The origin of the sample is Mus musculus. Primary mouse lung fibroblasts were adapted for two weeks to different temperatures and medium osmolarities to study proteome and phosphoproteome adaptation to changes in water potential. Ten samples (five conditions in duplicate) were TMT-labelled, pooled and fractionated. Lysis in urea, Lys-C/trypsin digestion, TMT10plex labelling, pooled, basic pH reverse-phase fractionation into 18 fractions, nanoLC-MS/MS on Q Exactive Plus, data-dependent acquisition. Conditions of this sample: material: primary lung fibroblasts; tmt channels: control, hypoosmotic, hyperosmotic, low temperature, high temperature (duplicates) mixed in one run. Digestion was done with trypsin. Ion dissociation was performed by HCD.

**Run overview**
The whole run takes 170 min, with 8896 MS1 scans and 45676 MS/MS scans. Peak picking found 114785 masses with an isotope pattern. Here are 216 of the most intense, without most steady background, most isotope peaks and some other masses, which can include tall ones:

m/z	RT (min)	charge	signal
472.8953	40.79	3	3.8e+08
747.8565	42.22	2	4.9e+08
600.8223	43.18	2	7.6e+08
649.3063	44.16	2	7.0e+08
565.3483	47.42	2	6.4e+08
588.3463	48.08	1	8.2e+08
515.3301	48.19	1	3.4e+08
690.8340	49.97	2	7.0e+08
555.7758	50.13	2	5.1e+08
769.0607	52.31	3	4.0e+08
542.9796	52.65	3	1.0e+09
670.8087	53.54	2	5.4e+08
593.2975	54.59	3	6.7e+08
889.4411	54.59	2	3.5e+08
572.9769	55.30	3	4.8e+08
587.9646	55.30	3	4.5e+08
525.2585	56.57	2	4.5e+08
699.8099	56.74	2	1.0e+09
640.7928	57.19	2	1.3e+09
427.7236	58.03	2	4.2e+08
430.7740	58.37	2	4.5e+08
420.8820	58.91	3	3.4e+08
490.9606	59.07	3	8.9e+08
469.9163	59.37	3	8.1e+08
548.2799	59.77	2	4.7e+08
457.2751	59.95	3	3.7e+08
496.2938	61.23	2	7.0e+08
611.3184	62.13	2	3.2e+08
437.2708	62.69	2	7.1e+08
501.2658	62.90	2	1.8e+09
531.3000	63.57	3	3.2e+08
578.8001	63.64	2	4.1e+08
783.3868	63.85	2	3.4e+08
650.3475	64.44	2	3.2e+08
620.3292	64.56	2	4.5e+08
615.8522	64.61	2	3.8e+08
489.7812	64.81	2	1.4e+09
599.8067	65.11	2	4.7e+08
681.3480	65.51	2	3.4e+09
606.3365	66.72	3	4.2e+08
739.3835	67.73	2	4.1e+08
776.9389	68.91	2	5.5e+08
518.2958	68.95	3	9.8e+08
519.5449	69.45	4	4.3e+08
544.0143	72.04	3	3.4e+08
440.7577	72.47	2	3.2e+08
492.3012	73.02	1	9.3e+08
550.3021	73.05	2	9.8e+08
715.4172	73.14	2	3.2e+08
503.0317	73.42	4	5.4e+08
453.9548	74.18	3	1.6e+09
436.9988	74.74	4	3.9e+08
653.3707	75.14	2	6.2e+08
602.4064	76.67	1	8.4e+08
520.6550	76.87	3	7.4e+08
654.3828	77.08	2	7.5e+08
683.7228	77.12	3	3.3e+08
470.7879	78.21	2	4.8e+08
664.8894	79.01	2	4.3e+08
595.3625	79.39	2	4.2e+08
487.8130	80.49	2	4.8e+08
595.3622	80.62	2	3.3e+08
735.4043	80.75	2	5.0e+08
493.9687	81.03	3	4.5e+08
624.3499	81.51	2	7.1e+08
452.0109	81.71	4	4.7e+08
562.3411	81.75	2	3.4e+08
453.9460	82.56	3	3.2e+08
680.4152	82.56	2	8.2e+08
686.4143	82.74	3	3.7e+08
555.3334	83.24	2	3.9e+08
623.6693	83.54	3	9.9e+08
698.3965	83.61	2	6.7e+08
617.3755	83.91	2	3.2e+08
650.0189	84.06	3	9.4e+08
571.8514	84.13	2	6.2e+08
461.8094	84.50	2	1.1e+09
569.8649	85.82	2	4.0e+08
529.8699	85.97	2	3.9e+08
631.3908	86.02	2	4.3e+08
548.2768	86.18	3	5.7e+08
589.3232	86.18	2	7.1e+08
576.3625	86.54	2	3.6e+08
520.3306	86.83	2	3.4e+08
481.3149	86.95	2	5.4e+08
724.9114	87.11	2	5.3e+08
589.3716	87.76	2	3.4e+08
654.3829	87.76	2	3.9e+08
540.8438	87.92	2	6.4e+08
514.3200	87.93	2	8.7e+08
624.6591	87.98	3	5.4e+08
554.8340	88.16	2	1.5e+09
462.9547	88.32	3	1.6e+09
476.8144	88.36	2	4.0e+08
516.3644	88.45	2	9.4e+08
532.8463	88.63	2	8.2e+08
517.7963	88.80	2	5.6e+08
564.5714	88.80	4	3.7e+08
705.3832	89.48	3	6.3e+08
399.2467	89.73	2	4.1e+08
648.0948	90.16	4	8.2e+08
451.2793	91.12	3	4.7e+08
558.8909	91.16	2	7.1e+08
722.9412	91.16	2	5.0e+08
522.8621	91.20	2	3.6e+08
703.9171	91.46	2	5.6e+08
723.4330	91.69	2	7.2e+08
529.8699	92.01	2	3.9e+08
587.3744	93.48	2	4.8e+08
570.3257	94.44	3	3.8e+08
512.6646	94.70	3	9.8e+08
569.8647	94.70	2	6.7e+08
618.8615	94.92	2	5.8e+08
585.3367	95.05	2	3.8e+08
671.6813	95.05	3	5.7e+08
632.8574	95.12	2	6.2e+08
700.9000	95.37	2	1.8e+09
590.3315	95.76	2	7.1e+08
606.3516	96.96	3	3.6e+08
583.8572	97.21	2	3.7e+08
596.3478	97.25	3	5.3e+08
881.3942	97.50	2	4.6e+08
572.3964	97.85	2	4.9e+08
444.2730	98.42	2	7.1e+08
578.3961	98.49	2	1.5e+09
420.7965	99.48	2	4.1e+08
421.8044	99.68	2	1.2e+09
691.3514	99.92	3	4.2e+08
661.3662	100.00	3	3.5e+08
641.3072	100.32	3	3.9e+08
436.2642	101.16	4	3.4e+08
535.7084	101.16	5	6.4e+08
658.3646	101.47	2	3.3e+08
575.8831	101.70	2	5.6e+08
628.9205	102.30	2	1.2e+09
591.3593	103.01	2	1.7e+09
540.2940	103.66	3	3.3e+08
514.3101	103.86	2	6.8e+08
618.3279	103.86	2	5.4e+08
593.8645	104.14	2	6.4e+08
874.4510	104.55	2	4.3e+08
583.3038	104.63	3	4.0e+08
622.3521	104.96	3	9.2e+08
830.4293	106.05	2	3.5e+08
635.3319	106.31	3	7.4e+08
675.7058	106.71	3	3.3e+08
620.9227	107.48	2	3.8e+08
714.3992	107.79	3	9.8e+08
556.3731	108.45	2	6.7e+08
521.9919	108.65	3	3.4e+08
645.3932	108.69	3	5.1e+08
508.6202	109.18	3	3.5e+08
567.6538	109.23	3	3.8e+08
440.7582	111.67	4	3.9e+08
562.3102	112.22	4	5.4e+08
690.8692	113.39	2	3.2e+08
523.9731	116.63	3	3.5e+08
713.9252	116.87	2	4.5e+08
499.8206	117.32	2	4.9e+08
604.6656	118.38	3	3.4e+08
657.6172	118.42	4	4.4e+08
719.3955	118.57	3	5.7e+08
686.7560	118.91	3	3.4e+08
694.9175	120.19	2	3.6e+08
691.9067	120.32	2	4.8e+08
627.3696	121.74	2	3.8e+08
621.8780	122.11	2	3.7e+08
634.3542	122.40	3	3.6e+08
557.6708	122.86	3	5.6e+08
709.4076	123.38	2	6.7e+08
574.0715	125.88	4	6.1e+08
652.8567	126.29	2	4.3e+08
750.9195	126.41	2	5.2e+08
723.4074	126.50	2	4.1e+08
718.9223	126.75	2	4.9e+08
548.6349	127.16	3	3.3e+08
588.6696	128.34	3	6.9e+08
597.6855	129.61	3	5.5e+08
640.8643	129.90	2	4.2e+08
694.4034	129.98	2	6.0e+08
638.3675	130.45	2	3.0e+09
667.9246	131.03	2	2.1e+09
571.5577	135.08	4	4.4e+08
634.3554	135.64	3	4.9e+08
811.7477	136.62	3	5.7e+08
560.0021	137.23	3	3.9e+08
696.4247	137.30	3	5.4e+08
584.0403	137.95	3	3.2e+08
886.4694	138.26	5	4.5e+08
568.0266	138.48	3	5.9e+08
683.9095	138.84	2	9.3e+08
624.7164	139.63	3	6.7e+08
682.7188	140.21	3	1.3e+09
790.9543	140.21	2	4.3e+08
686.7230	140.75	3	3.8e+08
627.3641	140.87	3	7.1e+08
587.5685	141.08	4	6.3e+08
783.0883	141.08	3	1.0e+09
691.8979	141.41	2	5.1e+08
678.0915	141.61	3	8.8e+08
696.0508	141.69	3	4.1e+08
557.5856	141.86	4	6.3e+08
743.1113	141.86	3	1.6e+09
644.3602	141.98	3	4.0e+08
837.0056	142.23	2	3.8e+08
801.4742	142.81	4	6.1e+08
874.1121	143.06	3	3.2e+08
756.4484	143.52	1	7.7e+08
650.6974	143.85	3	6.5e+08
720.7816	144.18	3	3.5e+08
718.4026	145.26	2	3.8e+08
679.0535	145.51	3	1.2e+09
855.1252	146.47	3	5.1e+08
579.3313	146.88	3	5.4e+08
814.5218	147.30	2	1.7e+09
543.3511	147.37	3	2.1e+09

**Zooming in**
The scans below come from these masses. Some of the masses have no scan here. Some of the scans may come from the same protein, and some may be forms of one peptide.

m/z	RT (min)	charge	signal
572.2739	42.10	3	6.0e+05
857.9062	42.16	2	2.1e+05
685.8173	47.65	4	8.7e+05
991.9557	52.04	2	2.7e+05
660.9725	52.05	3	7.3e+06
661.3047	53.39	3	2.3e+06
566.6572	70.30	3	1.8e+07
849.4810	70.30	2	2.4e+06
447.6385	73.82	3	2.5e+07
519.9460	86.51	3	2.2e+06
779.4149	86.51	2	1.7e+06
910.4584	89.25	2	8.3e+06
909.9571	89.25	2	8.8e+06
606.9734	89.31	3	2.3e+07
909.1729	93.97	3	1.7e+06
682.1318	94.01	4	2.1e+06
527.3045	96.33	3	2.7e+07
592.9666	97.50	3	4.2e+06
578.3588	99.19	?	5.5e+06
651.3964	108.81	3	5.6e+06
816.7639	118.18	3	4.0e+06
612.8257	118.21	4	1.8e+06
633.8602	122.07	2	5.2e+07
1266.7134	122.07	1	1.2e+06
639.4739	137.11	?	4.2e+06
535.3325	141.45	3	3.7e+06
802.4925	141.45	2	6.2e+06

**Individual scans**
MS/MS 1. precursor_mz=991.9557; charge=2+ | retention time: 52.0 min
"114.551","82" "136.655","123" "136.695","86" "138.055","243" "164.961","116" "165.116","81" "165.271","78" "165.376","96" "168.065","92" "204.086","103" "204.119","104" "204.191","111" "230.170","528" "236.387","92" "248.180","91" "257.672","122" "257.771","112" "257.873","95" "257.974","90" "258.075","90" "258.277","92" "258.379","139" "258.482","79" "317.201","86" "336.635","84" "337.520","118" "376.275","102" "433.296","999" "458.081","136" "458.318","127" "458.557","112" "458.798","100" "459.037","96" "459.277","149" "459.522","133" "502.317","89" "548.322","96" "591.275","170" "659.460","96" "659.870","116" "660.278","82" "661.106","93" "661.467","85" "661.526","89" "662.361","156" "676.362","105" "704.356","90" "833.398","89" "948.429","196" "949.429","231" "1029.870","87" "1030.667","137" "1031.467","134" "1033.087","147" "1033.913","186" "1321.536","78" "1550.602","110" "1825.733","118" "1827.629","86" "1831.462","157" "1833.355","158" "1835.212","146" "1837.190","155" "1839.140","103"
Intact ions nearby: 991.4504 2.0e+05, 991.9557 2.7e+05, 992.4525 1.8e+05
Likeliest peptide: [TMT6plex]-SC[Carbamidomethyl]NIEDC[Carbamidomethyl]PDNN[Deamidated]GK[TMT6plex] selected as M+1 (fairly confident, 90%)
Source protein: A disintegrin and metalloproteinase with thrombospondin motifs 1 (Adamts1, P97857)
Explained peaks: 230.170 cleaved tag | 317.201 b1 | 376.275 y1 | 433.296 y2 | 548.322 y3 | 591.275 b3 | 662.361 y4 | 676.362 a4 | 704.356 b4 | 833.398 b5 | 948.429 b6 | 949.429 b6 M+1

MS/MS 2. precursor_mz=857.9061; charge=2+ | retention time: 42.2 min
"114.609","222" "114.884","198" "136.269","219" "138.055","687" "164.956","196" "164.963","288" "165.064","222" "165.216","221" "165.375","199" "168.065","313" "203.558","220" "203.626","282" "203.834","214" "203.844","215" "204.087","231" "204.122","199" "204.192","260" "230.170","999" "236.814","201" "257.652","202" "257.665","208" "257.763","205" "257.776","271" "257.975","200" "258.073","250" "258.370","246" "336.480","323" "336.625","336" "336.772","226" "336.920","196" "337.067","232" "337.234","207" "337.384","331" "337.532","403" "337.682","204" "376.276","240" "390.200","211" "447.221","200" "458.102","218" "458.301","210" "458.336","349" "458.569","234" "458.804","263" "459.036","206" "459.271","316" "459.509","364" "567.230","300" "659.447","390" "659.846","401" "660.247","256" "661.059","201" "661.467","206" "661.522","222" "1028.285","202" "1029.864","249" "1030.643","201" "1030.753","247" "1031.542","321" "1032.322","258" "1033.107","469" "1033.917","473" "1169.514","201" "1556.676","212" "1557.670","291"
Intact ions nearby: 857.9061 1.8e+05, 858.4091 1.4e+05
Likeliest peptide: [TMT6plex]-C[Carbamidomethyl]GVC[Carbamidomethyl]GGNGSTC[Carbamidomethyl]K[TMT6plex] (fairly confident, 90%)
Source protein: A disintegrin and metalloproteinase with thrombospondin motifs 1 (Adamts1, P97857)
Explained peaks: 230.170 cleaved tag | 376.276 y1 | 390.200 b1 | 447.221 b2 | 1169.514 y9

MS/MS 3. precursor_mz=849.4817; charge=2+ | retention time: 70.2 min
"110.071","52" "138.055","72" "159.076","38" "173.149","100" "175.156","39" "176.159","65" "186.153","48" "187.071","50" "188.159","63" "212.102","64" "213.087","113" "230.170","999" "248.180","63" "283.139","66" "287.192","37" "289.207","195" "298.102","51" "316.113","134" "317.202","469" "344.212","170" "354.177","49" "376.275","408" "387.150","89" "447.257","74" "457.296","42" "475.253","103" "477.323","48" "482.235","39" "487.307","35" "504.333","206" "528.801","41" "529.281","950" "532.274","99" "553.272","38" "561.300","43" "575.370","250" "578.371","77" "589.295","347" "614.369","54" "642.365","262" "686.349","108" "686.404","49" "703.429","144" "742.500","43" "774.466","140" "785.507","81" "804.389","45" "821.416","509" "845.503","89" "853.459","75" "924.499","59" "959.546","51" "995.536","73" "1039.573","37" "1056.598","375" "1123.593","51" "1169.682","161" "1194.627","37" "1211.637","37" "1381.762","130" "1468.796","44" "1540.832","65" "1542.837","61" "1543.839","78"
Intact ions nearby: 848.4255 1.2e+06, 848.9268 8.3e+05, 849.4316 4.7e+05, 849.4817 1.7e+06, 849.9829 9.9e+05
Likeliest peptide: [TMT6plex]-SPDLPNAAQAQK[TMT6plex] (confident, 99%)
Source protein: SWI/SNF-related matrix-associated actin-dependent regulator of chromatin subfamily A member 5 (Smarca5, Q91ZW3)
Explained peaks: 212.102 internal-PN | 213.087 internal-PD | 230.170 cleaved tag | 283.139 internal-PNA | 289.207 a1 | 317.202 b1 | 354.177 internal-PNAA | 376.275 y1 | 482.235 internal-PNAAQ | 487.307 y2-NH3 | 504.333 y2 | 528.801 y8(2+) | 529.281 b3 | 553.272 internal-PNAAQA | 575.370 y3 | 614.369 a4 | 642.365 b4 | 686.404 y4-NH3 | 703.429 y4 | 774.466 y5 | 845.503 y6 | 853.459 b6 | 924.499 b7 | 959.546 y7 | 995.536 b8 | 1039.573 y8-NH3 | 1056.598 y8 | 1123.593 b9 | 1169.682 y9 | 1194.627 b10 | 1381.762 y11

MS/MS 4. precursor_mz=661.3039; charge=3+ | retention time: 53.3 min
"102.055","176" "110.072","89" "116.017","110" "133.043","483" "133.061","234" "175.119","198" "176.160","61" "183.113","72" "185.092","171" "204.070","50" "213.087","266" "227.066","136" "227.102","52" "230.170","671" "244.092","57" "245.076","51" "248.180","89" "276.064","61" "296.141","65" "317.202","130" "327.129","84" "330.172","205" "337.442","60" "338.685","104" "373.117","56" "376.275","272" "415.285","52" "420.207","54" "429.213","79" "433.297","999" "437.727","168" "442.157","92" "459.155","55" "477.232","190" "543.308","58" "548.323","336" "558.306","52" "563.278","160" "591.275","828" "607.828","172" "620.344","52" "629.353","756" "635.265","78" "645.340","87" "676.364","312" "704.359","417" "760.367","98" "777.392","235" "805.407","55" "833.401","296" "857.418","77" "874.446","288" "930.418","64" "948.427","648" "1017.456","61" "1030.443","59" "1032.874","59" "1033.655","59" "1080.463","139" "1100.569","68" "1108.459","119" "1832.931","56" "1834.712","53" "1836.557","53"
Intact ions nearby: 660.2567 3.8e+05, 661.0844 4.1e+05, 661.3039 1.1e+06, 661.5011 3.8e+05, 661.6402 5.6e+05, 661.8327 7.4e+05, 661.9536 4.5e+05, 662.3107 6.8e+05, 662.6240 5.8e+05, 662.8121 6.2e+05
Likeliest peptide: [TMT6plex]-SC[Carbamidomethyl]NIEDC[Carbamidomethyl]PDNN[Deamidated]GK[TMT6plex] (confident, 99%)
Source protein: A disintegrin and metalloproteinase with thrombospondin motifs 1 (Adamts1, P97857)
Explained peaks: 102.055 imm. E | 133.043 imm. C(cam) | 185.092 internal-PD-CO | 213.087 internal-PD | 227.066 internal-ED-H2O | 230.170 cleaved tag | 245.076 internal-ED | 276.064 internal-DC[Carbamidomethyl] | 317.202 b1 | 327.129 internal-PDN | 373.117 internal-DC[Carbamidomethyl]P | 376.275 y1 | 415.285 y2-H2O | 429.213 y6-NH3(2+) | 433.297 y2 | 437.727 y6(2+) | 442.157 internal-PDNN[Deamidated] | 477.232 b2 | 548.323 y3 | 563.278 a3 | 591.275 b3 | 645.340 y4-NH3 | 676.364 a4 | 704.359 b4 | 760.367 y5-NH3 | 777.392 y5 | 805.407 a5 | 833.401 b5 | 857.418 y6-NH3 | 874.446 y6 | 930.418 b6-H2O | 948.427 b6 | 1017.456 y7-NH3 | 1080.463 a7 | 1108.459 b7

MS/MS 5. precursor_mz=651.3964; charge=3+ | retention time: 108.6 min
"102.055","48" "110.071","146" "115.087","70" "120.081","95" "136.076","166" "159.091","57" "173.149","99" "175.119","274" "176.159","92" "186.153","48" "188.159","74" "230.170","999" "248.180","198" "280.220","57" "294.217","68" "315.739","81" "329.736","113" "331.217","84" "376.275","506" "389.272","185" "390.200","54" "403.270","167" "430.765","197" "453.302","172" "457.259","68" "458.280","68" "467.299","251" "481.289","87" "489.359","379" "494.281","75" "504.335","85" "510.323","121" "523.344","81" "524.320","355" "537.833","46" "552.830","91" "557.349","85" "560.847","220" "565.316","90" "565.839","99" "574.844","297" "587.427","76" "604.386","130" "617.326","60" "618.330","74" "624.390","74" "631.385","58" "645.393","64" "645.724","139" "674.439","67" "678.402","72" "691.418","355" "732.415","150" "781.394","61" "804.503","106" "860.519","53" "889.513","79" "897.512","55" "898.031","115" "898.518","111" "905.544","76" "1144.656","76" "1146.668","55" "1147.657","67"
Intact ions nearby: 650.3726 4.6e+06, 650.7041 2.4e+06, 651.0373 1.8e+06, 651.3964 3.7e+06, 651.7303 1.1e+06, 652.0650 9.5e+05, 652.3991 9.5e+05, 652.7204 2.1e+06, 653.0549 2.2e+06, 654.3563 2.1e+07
Likeliest peptide: [TMT6plex]-K[TMT6plex]AFQNTLSDLK[TMT6plex] (confident, 99%)
Source protein: Aldo-keto reductase family 1 member B7 (Akr1b7, P21300)
Explained peaks: 120.081 imm. F | 230.170 cleaved tag | 294.217 b1(2+) | 329.736 b2(2+) | 376.275 y1 | 403.270 b3(2+) | 467.299 b4(2+) | 489.359 y2 | 524.320 b5(2+) | 565.839 b6-H2O(2+) | 574.844 b6(2+) | 587.427 b1 | 604.386 y3 | 631.385 b7(2+) | 645.393 parent-H2O(3+) | 645.724 parent-NH3(3+) | 691.418 y4 | 732.415 b9(2+) | 804.503 y5 | 905.544 y6 | 1147.657 y8

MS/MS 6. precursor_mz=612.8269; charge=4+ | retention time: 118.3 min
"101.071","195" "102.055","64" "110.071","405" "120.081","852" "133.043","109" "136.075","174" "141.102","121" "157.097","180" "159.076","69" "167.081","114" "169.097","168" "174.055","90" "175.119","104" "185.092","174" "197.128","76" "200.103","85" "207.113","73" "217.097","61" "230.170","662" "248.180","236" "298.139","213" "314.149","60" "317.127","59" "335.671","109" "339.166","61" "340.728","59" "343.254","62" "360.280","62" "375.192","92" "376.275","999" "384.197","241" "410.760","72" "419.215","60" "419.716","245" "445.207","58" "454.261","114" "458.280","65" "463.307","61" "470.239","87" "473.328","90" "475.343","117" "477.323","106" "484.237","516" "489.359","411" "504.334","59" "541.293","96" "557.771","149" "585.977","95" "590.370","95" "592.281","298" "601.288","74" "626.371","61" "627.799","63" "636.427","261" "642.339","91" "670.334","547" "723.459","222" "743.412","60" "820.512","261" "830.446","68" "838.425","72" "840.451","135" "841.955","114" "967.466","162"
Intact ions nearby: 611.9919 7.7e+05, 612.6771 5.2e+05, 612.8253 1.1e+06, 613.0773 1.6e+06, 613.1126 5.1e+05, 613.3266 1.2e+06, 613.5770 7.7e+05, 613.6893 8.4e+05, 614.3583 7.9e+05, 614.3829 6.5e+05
Likeliest peptide: [TMT6plex]-SHSEPAEFSAQLDPSFIK[TMT6plex] (confident, 99%)
Source protein: 3-mercaptopyruvate sulfurtransferase (Mpst, Q99J99)
Explained peaks: 101.071 imm. Q | 102.055 imm. E | 110.071 imm. H | 120.081 imm. F | 141.102 internal-PA-CO | 157.097 internal-PS-CO | 159.076 internal-SA | 167.081 internal-PS-H2O | 169.097 internal-PA | 185.092 internal-PS | 200.103 internal-AQ | 230.170 cleaved tag | 298.139 internal-EPA | 335.671 b4(2+) | 375.192 b5-H2O(2+) | 376.275 y1 | 384.197 b5(2+) | 410.760 y5(2+) | 419.716 b6(2+) | 445.207 internal-PAEF | 454.261 b2 | 484.237 b7(2+) | 489.359 y2 | 541.293 b3 | 557.771 b8(2+) | 592.281 b9-H2O(2+) | 601.288 b9(2+) | 627.799 b10-H2O(2+) | 636.427 y3 | 642.339 a4 | 670.334 b4 | 723.459 y4 | 820.512 y5 | 838.425 b6 | 967.466 b7

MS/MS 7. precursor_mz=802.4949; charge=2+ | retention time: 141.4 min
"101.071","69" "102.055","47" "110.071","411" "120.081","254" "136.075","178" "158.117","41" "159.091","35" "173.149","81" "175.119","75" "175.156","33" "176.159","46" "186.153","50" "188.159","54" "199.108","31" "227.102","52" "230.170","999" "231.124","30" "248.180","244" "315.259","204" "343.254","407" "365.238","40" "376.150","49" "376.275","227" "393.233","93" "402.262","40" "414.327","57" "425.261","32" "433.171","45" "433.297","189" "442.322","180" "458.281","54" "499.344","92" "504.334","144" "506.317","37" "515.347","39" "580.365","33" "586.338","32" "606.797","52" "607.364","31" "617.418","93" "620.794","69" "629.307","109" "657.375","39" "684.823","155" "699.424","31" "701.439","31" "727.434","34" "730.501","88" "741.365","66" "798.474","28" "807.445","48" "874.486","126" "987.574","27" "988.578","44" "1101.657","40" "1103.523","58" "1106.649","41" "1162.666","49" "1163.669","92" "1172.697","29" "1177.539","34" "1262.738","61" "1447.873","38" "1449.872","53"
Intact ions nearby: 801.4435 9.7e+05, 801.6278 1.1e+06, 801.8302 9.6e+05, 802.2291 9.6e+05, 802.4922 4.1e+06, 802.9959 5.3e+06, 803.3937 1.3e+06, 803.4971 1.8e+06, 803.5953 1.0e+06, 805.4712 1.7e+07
Likeliest peptide: [TMT6plex]-LVGPYDILAGK[TMT6plex] (confident, 99%)
Source protein: Histone PARylation factor 1 (Hpf1, Q8CFE2)
Explained peaks: 136.075 imm. Y | 230.170 cleaved tag | 315.259 a1 | 343.254 b1 | 376.150 internal-PYD | 376.275 y1 | 414.327 a2 | 433.171 internal-GPYD | 433.297 y2 | 442.322 b2 | 499.344 b3 | 504.334 y3 | 617.418 y4 | 730.501 y5 | 874.486 b6 | 987.574 b7 | 1162.666 y9

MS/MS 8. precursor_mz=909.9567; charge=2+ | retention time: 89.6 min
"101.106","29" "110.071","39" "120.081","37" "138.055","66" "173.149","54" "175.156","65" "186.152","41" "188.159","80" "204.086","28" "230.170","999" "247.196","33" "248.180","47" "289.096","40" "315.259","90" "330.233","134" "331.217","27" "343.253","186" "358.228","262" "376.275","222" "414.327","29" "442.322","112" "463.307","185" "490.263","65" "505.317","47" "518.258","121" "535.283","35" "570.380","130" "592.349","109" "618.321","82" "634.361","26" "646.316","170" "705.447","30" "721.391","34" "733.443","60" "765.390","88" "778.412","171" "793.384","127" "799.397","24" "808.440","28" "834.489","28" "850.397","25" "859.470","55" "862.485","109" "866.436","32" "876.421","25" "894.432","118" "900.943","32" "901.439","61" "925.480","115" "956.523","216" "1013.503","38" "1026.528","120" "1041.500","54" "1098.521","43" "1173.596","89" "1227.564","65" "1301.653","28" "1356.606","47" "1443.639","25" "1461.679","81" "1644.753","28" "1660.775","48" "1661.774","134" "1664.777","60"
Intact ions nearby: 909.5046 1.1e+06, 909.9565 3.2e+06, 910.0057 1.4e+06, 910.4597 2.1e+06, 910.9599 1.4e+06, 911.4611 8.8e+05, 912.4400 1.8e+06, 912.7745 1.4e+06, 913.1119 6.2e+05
Likeliest peptide: [TMT6plex]-QC[Carbamidomethyl]QFTFGEESK[TMT6plex] (confident, 99%)
Source protein: A disintegrin and metalloproteinase with thrombospondin motifs 1 (Adamts1, P97857)
Explained peaks: 120.081 imm. F | 230.170 cleaved tag | 289.096 internal-C[Carbamidomethyl]Q | 330.233 a1 | 358.228 b1 | 376.275 y1 | 463.307 y2 | 490.263 a2 | 518.258 b2 | 592.349 y3 | 618.321 a3 | 646.316 b3 | 721.391 y4 | 765.390 a4 | 778.412 y5 | 793.384 b4 | 866.436 a5 | 876.421 b5-H2O | 894.432 b5 | 900.943 parent-H2O(2+) | 901.439 parent-NH3(2+) | 925.480 y6 | 1013.503 a6 | 1026.528 y7 | 1041.500 b6 | 1098.521 b7 | 1173.596 y8 | 1227.564 b8 | 1301.653 y9 | 1356.606 b9 | 1443.639 b10 | 1461.679 y10

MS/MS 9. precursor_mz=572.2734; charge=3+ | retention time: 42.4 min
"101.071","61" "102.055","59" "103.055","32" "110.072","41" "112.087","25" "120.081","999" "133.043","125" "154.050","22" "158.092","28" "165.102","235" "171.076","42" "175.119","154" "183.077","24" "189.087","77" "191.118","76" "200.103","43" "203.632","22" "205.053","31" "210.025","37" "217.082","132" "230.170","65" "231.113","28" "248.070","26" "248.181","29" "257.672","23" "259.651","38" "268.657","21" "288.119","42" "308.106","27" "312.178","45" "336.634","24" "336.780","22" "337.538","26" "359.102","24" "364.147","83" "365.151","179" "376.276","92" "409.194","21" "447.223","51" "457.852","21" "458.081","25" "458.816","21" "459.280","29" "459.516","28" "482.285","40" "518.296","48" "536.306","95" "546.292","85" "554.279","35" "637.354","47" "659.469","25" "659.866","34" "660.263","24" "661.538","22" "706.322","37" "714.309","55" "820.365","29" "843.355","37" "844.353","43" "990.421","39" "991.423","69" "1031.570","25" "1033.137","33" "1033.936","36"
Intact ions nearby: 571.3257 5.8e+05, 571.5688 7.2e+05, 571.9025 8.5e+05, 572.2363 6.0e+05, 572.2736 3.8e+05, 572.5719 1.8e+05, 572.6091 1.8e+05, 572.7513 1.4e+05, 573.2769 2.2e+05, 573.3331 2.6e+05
Likeliest peptide: [TMT6plex]-C[Carbamidomethyl]GVC[Carbamidomethyl]GGNGSTC[Carbamidomethyl]K[TMT6plex] (fairly confident, 90%)
Source protein: A disintegrin and metalloproteinase with thrombospondin motifs 1 (Adamts1, P97857)
Explained peaks: 133.043 imm. C(cam) | 230.170 cleaved tag | 268.657 y2(2+) | 376.276 y1 | 447.223 b2 | 518.296 a3 | 536.306 y2 | 546.292 b3 | 637.354 y3 | 706.322 b4 | 820.365 b6 | 991.423 b8

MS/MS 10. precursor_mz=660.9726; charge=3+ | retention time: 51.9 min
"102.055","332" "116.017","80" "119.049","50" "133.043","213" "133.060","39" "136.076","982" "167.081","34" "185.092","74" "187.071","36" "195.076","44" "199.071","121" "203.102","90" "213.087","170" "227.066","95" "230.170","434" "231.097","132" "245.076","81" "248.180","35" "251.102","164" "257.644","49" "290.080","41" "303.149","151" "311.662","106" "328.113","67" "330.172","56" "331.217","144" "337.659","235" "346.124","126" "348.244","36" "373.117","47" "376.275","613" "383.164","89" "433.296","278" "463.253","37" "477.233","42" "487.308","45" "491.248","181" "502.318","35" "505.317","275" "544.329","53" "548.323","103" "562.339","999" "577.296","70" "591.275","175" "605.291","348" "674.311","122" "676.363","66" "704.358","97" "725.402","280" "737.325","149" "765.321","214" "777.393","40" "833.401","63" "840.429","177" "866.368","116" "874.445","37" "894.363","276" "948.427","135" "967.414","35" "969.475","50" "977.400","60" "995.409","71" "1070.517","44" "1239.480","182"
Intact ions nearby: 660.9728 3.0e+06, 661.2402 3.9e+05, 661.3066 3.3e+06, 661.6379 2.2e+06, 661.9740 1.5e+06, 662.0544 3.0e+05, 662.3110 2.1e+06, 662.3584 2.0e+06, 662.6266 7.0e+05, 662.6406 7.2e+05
Compared with scan 4, the neutral mass is about 0.99 Da lighter. Recurring here: that scan's b2, b3, b4, b5, b6, y1 and y2.
Likeliest peptide: [TMT6plex]-SC[Carbamidomethyl]NIEDC[Carbamidomethyl]PDNNGK[TMT6plex] (fairly confident, 90%)
Source protein: A disintegrin and metalloproteinase with thrombospondin motifs 1 (Adamts1, P97857)
Explained peaks: 102.055 imm. E | 133.043 imm. C(cam) | 230.170 cleaved tag | 376.275 y1 | 433.296 y2 | 477.233 b2 | 591.275 b3 | 676.363 a4 | 704.358 b4 | 833.401 b5 | 948.427 b6

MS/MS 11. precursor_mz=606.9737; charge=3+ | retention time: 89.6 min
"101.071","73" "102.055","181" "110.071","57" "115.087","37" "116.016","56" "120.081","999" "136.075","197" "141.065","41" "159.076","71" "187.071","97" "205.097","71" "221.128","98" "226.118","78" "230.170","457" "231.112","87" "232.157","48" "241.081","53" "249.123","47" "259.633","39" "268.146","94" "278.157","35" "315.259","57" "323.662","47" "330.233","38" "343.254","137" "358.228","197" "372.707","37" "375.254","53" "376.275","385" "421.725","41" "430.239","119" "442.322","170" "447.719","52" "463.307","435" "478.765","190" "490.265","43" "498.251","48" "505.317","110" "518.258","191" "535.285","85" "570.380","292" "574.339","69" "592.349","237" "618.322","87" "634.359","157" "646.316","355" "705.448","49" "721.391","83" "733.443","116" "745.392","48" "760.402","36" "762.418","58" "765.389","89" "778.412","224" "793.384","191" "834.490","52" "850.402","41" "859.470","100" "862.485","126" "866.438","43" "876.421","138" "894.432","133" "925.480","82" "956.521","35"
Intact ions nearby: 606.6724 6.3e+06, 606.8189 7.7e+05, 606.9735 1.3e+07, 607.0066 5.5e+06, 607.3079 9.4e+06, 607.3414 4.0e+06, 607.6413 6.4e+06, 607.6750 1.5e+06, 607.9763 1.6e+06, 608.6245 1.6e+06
Same neutral mass as scan 8, at another charge and at about the same time. The peaks in common include that scan's b4, b5, y1, y2, y3, y4, y5 and y6.
Likeliest peptide: [TMT6plex]-QC[Carbamidomethyl]QFTFGEESK[TMT6plex] (confident, 99%)
Source protein: A disintegrin and metalloproteinase with thrombospondin motifs 1 (Adamts1, P97857)
Explained peaks: 101.071 imm. Q | 102.055 imm. E | 120.081 imm. F | 159.076 internal-GE-CO | 187.071 internal-GE | 205.097 internal-FG | 221.128 internal-FT-CO | 230.170 cleaved tag | 231.112 internal-FT-H2O | 232.157 y2(2+) | 249.123 internal-FT | 330.233 a1 | 358.228 b1 | 376.275 y1 | 463.307 y2 | 490.265 a2 | 518.258 b2 | 574.339 y3-H2O | 592.349 y3 | 618.322 a3 | 646.316 b3 | 721.391 y4 | 760.402 y5-H2O | 765.389 a4 | 778.412 y5 | 793.384 b4 | 866.438 a5 | 876.421 b5-H2O | 894.432 b5 | 925.480 y6
Probably co-isolated: [TMT6plex]-LVQYEPPQEEK[TMT6plex]/3 at m/z 606.67, with 442.322 b2 | 505.317 y2 | 570.380 b3 | 634.359 y3 | 733.443 b4 | 762.418 y4 | 859.470 y5 | 862.485 b5 | 956.521 y6

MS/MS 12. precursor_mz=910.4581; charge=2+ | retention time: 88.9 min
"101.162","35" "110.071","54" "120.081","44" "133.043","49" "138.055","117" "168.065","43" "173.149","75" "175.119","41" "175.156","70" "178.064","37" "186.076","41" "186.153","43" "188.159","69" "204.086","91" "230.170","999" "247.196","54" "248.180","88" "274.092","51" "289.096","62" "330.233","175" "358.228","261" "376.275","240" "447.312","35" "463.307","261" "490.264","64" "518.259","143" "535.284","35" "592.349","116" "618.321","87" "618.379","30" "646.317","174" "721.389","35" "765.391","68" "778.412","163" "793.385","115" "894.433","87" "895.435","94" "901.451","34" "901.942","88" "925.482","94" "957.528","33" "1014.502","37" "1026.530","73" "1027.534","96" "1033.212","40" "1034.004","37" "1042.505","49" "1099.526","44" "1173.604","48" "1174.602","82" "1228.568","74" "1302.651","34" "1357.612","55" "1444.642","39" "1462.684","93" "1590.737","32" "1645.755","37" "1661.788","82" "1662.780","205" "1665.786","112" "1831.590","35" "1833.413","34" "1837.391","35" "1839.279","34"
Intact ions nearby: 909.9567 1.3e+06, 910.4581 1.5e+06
Likeliest peptide: [TMT6plex]-QC[Carbamidomethyl]QFTFGEESK[TMT6plex] selected as M+1 (confident, 99%)
Source protein: A disintegrin and metalloproteinase with thrombospondin motifs 1 (Adamts1, P97857)
Explained peaks: 120.081 imm. F | 133.043 imm. C(cam) | 230.170 cleaved tag | 330.233 a1 | 358.228 b1 | 376.275 y1 | 463.307 y2 | 490.264 a2 | 518.259 b2 | 592.349 y3 | 618.321 a3 | 646.317 b3 | 721.389 y4 | 765.391 a4 | 778.412 y5 | 793.385 b4 | 894.433 b5 | 895.435 b5 M+1 | 901.451 parent-NH3(2+) | 925.482 y6 | 1026.530 y7 | 1027.534 y7 M+1 | 1173.604 y8 | 1174.602 y8 M+1

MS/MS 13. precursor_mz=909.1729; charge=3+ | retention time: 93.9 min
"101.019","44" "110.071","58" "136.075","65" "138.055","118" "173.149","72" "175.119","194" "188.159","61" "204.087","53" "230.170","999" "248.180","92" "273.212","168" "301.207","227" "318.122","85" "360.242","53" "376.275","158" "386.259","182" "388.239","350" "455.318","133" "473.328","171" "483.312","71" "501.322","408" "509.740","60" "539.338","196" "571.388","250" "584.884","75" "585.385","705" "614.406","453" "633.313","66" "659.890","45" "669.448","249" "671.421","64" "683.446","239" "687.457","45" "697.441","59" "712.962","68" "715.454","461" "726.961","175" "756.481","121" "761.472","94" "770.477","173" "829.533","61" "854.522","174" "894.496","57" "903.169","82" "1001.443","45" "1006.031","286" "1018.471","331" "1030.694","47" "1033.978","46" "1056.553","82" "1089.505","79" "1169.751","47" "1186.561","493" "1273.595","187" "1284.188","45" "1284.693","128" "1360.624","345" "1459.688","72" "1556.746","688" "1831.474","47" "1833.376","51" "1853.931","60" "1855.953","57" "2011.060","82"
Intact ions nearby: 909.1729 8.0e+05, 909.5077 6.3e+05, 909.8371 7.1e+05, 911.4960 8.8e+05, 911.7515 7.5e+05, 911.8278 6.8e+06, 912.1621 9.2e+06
Likeliest peptide: [TMT6plex]-ASILTPK[TMT6plex]PVSSPAPSSNGQLC[Carbamidomethyl]R (confident, 99%)
Source protein: Zinc finger CCCH domain-containing protein 14 (Zc3h14, Q8BJ05)
Explained peaks: 175.119 y1 | 230.170 cleaved tag | 273.212 a1 | 301.207 b1 | 318.122 y2-NH3 | 360.242 a2 | 388.239 b2 | 455.318 internal-PK[TMT6plex] | 473.328 a3 | 483.312 b3-H2O | 501.322 b3 | 509.740 y9(2+) | 585.385 b7(2+) | 614.406 b4 | 633.313 y5 | 669.448 internal-LTPK[TMT6plex] | 683.446 b9(2+) | 687.457 a5 | 697.441 b5-H2O | 715.454 b5 | 726.961 b10(2+) | 761.472 b11-H2O(2+) | 770.477 b11(2+) | 854.522 b13(2+) | 903.169 parent-H2O(3+) | 1001.443 y9-NH3 | 1006.031 y17(2+) | 1018.471 y9 | 1056.553 y18(2+) | 1089.505 y10 | 1186.561 y11 | 1273.595 y12 | 1360.624 y13 | 1459.688 y14 | 1556.746 y15 | 2011.060 y17

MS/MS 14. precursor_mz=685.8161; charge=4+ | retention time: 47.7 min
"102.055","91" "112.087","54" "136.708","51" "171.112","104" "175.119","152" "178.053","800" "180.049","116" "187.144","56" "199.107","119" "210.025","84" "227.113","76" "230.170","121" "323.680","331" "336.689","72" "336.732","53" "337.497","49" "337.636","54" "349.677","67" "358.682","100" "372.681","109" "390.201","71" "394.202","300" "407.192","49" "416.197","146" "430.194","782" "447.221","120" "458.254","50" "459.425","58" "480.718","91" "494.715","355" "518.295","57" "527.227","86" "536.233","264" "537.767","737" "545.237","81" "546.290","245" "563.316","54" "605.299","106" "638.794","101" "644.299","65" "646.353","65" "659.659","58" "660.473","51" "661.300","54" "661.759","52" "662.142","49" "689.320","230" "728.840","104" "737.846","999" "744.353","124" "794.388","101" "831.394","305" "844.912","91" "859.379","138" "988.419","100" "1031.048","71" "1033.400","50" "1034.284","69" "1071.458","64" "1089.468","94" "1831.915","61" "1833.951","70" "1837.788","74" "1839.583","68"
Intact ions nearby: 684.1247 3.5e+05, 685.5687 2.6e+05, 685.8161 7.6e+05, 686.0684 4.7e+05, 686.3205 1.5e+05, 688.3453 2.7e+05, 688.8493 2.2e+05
Likeliest peptide: [TMT6plex]-C[Carbamidomethyl]GVM[Oxidation]DDETLPTSDSRPESQNTR (confident, 99%)
Source protein: A disintegrin and metalloproteinase with thrombospondin motifs 1 (Adamts1, P97857)
Explained peaks: 102.055 imm. E | 112.087 imm. R-NH3 | 175.119 y1 | 230.170 cleaved tag | 390.201 b1 | 407.192 y7-H2O(2+) | 416.197 y7(2+) | 447.221 b2 | 518.295 a3 | 537.767 y9(2+) | 546.290 b3 | 605.299 y5 | 638.794 y11(2+) | 644.299 internal-PTSDSR | 689.320 y12(2+) | 728.840 y13-H2O(2+) | 737.846 y13(2+) | 744.353 b5-CH4SO | 794.388 y14(2+) | 831.394 y7 | 844.912 y15(2+) | 859.379 b6-CH4SO | 988.419 b7-CH4SO | 1089.468 y19-NH3(2+)

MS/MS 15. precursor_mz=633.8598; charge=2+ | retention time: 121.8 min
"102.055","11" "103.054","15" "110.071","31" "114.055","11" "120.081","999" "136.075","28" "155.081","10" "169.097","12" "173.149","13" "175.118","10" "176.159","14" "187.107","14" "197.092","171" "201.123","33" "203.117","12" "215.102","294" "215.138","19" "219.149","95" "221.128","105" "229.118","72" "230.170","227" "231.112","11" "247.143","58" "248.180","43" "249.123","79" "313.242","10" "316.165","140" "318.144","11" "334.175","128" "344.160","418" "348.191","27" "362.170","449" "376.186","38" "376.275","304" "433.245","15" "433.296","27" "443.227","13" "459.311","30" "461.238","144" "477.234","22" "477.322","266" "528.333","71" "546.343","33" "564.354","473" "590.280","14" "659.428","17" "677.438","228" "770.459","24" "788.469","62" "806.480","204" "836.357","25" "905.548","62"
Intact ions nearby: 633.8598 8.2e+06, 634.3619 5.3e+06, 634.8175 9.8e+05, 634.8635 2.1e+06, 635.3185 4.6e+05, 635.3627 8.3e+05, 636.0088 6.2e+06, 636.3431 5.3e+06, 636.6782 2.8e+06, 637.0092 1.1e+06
Likeliest peptide: [Acetyl]-ATFVELSTK[TMT6plex] (confident, 99%)
Source protein: Aldo-keto reductase family 1 member B7 (Akr1b7, P21300) (or a close relative)
Explained peaks: 102.055 imm. E | 114.055 b1 | 120.081 imm. F | 187.107 a2 | 197.092 b2-H2O | 201.123 internal-LS | 215.102 b2 | 219.149 internal-FV-CO | 221.128 internal-TF-CO | 229.118 internal-VE | 230.170 cleaved tag | 231.112 internal-TF-H2O | 247.143 internal-FV | 249.123 internal-TF | 334.175 a3 | 344.160 b3-H2O | 348.191 internal-TFV | 362.170 b3 | 376.186 internal-FVE | 376.275 y1 | 433.245 a4 | 443.227 b4-H2O | 459.311 y2-H2O | 461.238 b4 | 477.234 internal-TFVE | 477.322 y2 | 546.343 y3-H2O | 564.354 y3 | 590.280 b5 | 659.428 y4-H2O | 677.438 y4 | 788.469 y5-H2O | 806.480 y5 | 905.548 y6

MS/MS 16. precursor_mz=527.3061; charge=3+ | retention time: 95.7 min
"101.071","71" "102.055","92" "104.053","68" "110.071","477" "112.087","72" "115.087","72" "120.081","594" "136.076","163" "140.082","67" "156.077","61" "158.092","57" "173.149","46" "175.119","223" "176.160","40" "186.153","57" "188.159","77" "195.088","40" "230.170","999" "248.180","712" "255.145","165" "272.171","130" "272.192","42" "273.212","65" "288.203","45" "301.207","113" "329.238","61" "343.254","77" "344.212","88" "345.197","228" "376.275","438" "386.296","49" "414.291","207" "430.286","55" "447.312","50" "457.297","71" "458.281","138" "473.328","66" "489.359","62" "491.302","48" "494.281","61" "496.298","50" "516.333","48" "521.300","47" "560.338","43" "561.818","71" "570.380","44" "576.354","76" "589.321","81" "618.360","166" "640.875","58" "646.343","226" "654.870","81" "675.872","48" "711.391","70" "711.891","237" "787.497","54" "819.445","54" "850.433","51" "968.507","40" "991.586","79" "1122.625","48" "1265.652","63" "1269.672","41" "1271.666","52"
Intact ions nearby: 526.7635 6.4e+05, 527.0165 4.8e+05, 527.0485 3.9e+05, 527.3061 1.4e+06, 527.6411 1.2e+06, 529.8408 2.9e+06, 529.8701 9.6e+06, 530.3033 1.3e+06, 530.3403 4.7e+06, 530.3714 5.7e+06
Likeliest peptide: [TMT6plex]-DLMGFGTK[TMT6plex]PR (confident, 99%)
Source protein: Serine/threonine-protein kinase mTOR (Mtor, Q9JLN9)
Explained peaks: 104.053 imm. M | 112.087 imm. R-NH3 | 120.081 imm. F | 158.092 y1-NH3 | 175.119 y1 | 230.170 cleaved tag | 255.145 y2-NH3 | 272.171 y2 | 345.197 b1 | 430.286 a2 | 458.281 b2 | 496.298 y7(2+) | 516.333 internal-GTK[TMT6plex] | 521.300 parent-H2O(3+) | 561.818 y8(2+) | 589.321 b3 | 618.360 y9(2+) | 646.343 b4 | 654.870 b8(2+) | 787.497 y5 | 850.433 b6 | 991.586 y7 | 1122.625 y8

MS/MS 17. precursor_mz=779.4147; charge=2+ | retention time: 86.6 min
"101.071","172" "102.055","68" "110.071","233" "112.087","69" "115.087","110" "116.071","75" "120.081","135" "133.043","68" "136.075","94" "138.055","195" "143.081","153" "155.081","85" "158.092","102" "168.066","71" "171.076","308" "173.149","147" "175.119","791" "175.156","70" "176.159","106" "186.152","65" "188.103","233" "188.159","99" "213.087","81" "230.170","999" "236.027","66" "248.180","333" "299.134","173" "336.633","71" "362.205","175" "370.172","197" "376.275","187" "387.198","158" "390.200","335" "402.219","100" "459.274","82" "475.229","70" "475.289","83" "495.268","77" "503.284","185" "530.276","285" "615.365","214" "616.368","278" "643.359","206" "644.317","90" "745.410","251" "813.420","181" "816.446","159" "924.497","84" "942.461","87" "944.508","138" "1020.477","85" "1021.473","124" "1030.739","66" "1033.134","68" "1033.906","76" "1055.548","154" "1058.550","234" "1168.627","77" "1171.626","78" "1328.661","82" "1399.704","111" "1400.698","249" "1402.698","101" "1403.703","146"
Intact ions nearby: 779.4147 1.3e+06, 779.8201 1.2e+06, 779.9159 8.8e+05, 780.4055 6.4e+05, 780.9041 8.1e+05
Likeliest peptide: [TMT6plex]-C[Carbamidomethyl]ILEAQNIPDR (confident, 99%)
Source protein: Immunoglobulin superfamily member 3 (Igsf3, Q6ZQA6)
Explained peaks: 101.071 imm. Q | 102.055 imm. E | 112.087 imm. R-NH3 | 133.043 imm. C(cam) | 158.092 y1-NH3 | 175.119 y1 | 230.170 cleaved tag | 362.205 a1 | 370.172 y3-NH3 | 387.198 y3 | 390.200 b1 | 475.289 a2 | 503.284 b2 | 616.368 b3 | 745.410 b4 | 813.420 y7 | 816.446 b5 | 942.461 y8 | 944.508 b6 | 1055.548 y9 | 1058.550 b7 | 1168.627 y10 | 1171.626 b8

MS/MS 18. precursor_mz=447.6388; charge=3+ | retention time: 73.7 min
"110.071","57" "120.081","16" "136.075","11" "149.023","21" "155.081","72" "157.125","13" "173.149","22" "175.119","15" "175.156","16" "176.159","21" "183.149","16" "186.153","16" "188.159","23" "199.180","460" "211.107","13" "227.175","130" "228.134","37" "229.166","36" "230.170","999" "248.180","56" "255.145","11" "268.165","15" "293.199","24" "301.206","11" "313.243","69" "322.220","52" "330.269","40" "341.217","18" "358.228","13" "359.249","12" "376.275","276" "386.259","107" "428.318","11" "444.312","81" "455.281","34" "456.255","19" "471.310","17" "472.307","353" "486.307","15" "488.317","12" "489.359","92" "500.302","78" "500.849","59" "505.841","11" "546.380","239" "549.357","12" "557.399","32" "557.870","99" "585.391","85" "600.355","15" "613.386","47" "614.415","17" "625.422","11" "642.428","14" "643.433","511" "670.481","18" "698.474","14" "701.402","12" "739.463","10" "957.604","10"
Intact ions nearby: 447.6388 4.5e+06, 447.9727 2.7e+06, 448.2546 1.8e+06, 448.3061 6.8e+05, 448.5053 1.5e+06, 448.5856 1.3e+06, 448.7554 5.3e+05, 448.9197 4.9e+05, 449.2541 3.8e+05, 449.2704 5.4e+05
Likeliest peptide: ILNK[TMT6plex]PGLK[TMT6plex] (fairly confident, 90%); LLNK[TMT6plex]PGLK[TMT6plex] (doubtful, 10%)
Source protein: Aldo-keto reductase family 1 member B7 (Akr1b7, P21300) (or a close relative)
Explained peaks (first sequence): 155.081 internal-PG | 199.180 a2 | 227.175 b2 | 228.134 internal-LN | 230.170 cleaved tag | 268.165 internal-PGL | 322.220 y4(2+) | 341.217 b3 | 359.249 y1-NH3 | 376.275 y1 | 444.312 internal-NK[TMT6plex]-CO | 472.307 internal-NK[TMT6plex] | 489.359 y2 | 500.849 y5(2+) | 546.380 y3 | 549.357 y6-NH3(2+) | 557.870 y6(2+) | 585.391 internal-LNK[TMT6plex] | 614.415 y7(2+) | 625.422 y4-H2O | 643.433 y4 | 670.481 a4 | 698.474 b4

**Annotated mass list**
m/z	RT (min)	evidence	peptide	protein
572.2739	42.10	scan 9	[TMT6plex]-C[Carbamidomethyl]GVC[Carbamidomethyl]GGNGSTC[Carbamidomethyl]K[TMT6plex]	Adamts1
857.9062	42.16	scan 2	[TMT6plex]-C[Carbamidomethyl]GVC[Carbamidomethyl]GGNGSTC[Carbamidomethyl]K[TMT6plex]	Adamts1
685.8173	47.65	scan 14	[TMT6plex]-C[Carbamidomethyl]GVM[Oxidation]DDETLPTSDSRPESQNTR	Adamts1
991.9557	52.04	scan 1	[TMT6plex]-SC[Carbamidomethyl]NIEDC[Carbamidomethyl]PDNN[Deamidated]GK[TMT6plex] selected as M+1	Adamts1
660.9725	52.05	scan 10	[TMT6plex]-SC[Carbamidomethyl]NIEDC[Carbamidomethyl]PDNNGK[TMT6plex]	Adamts1
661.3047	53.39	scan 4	[TMT6plex]-SC[Carbamidomethyl]NIEDC[Carbamidomethyl]PDNN[Deamidated]GK[TMT6plex]	Adamts1
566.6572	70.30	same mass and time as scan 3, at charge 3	[TMT6plex]-SPDLPNAAQAQK[TMT6plex]	Smarca5
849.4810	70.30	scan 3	[TMT6plex]-SPDLPNAAQAQK[TMT6plex]	Smarca5
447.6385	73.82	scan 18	ILNK[TMT6plex]PGLK[TMT6plex]	Akr1b7 (or a close relative)
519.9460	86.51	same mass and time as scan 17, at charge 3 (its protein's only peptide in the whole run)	[TMT6plex]-C[Carbamidomethyl]ILEAQNIPDR	Igsf3 (rests on one peptide)
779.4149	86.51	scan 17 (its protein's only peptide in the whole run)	[TMT6plex]-C[Carbamidomethyl]ILEAQNIPDR	Igsf3 (rests on one peptide)
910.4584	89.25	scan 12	[TMT6plex]-QC[Carbamidomethyl]QFTFGEESK[TMT6plex] selected as M+1	Adamts1
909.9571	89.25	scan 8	[TMT6plex]-QC[Carbamidomethyl]QFTFGEESK[TMT6plex]	Adamts1
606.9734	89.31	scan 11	[TMT6plex]-QC[Carbamidomethyl]QFTFGEESK[TMT6plex]	Adamts1
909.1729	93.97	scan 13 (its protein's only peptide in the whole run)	[TMT6plex]-ASILTPK[TMT6plex]PVSSPAPSSNGQLC[Carbamidomethyl]R	Zc3h14 (rests on one peptide)
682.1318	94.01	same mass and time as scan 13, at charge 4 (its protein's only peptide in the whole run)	[TMT6plex]-ASILTPK[TMT6plex]PVSSPAPSSNGQLC[Carbamidomethyl]R	Zc3h14 (rests on one peptide)
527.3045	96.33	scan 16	[TMT6plex]-DLMGFGTK[TMT6plex]PR	Mtor
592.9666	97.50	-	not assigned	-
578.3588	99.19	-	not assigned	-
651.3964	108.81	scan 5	[TMT6plex]-K[TMT6plex]AFQNTLSDLK[TMT6plex]	Akr1b7
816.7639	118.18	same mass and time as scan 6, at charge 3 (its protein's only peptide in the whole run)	[TMT6plex]-SHSEPAEFSAQLDPSFIK[TMT6plex]	Mpst (rests on one peptide)
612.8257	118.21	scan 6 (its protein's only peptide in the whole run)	[TMT6plex]-SHSEPAEFSAQLDPSFIK[TMT6plex]	Mpst (rests on one peptide)
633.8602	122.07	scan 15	[Acetyl]-ATFVELSTK[TMT6plex]	Akr1b7 (or a close relative)
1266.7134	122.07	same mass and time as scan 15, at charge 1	[Acetyl]-ATFVELSTK[TMT6plex]	Akr1b7 (or a close relative)
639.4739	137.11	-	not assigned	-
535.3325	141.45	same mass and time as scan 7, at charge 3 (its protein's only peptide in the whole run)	[TMT6plex]-LVGPYDILAGK[TMT6plex]	Hpf1 (rests on one peptide)
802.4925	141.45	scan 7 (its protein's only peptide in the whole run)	[TMT6plex]-LVGPYDILAGK[TMT6plex]	Hpf1 (rests on one peptide)

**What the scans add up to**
- Scans 1, 2, 4, 8, 9, 10, 11, 12 and 14: 4 peptides of A disintegrin and metalloproteinase with thrombospondin motifs 1 (Adamts1, P97857). These scans cover residues 206-227, 488-498, 608-620 and 715-726 of its 968 residues.
- Scans 5, 15 and 18: 3 peptides of Aldo-keto reductase family 1 member B7 (Akr1b7, P21300). These scans cover residues 2-10, 91-101 and 170-177 of its 316 residues. 2 of the peptides could also come from a close relative.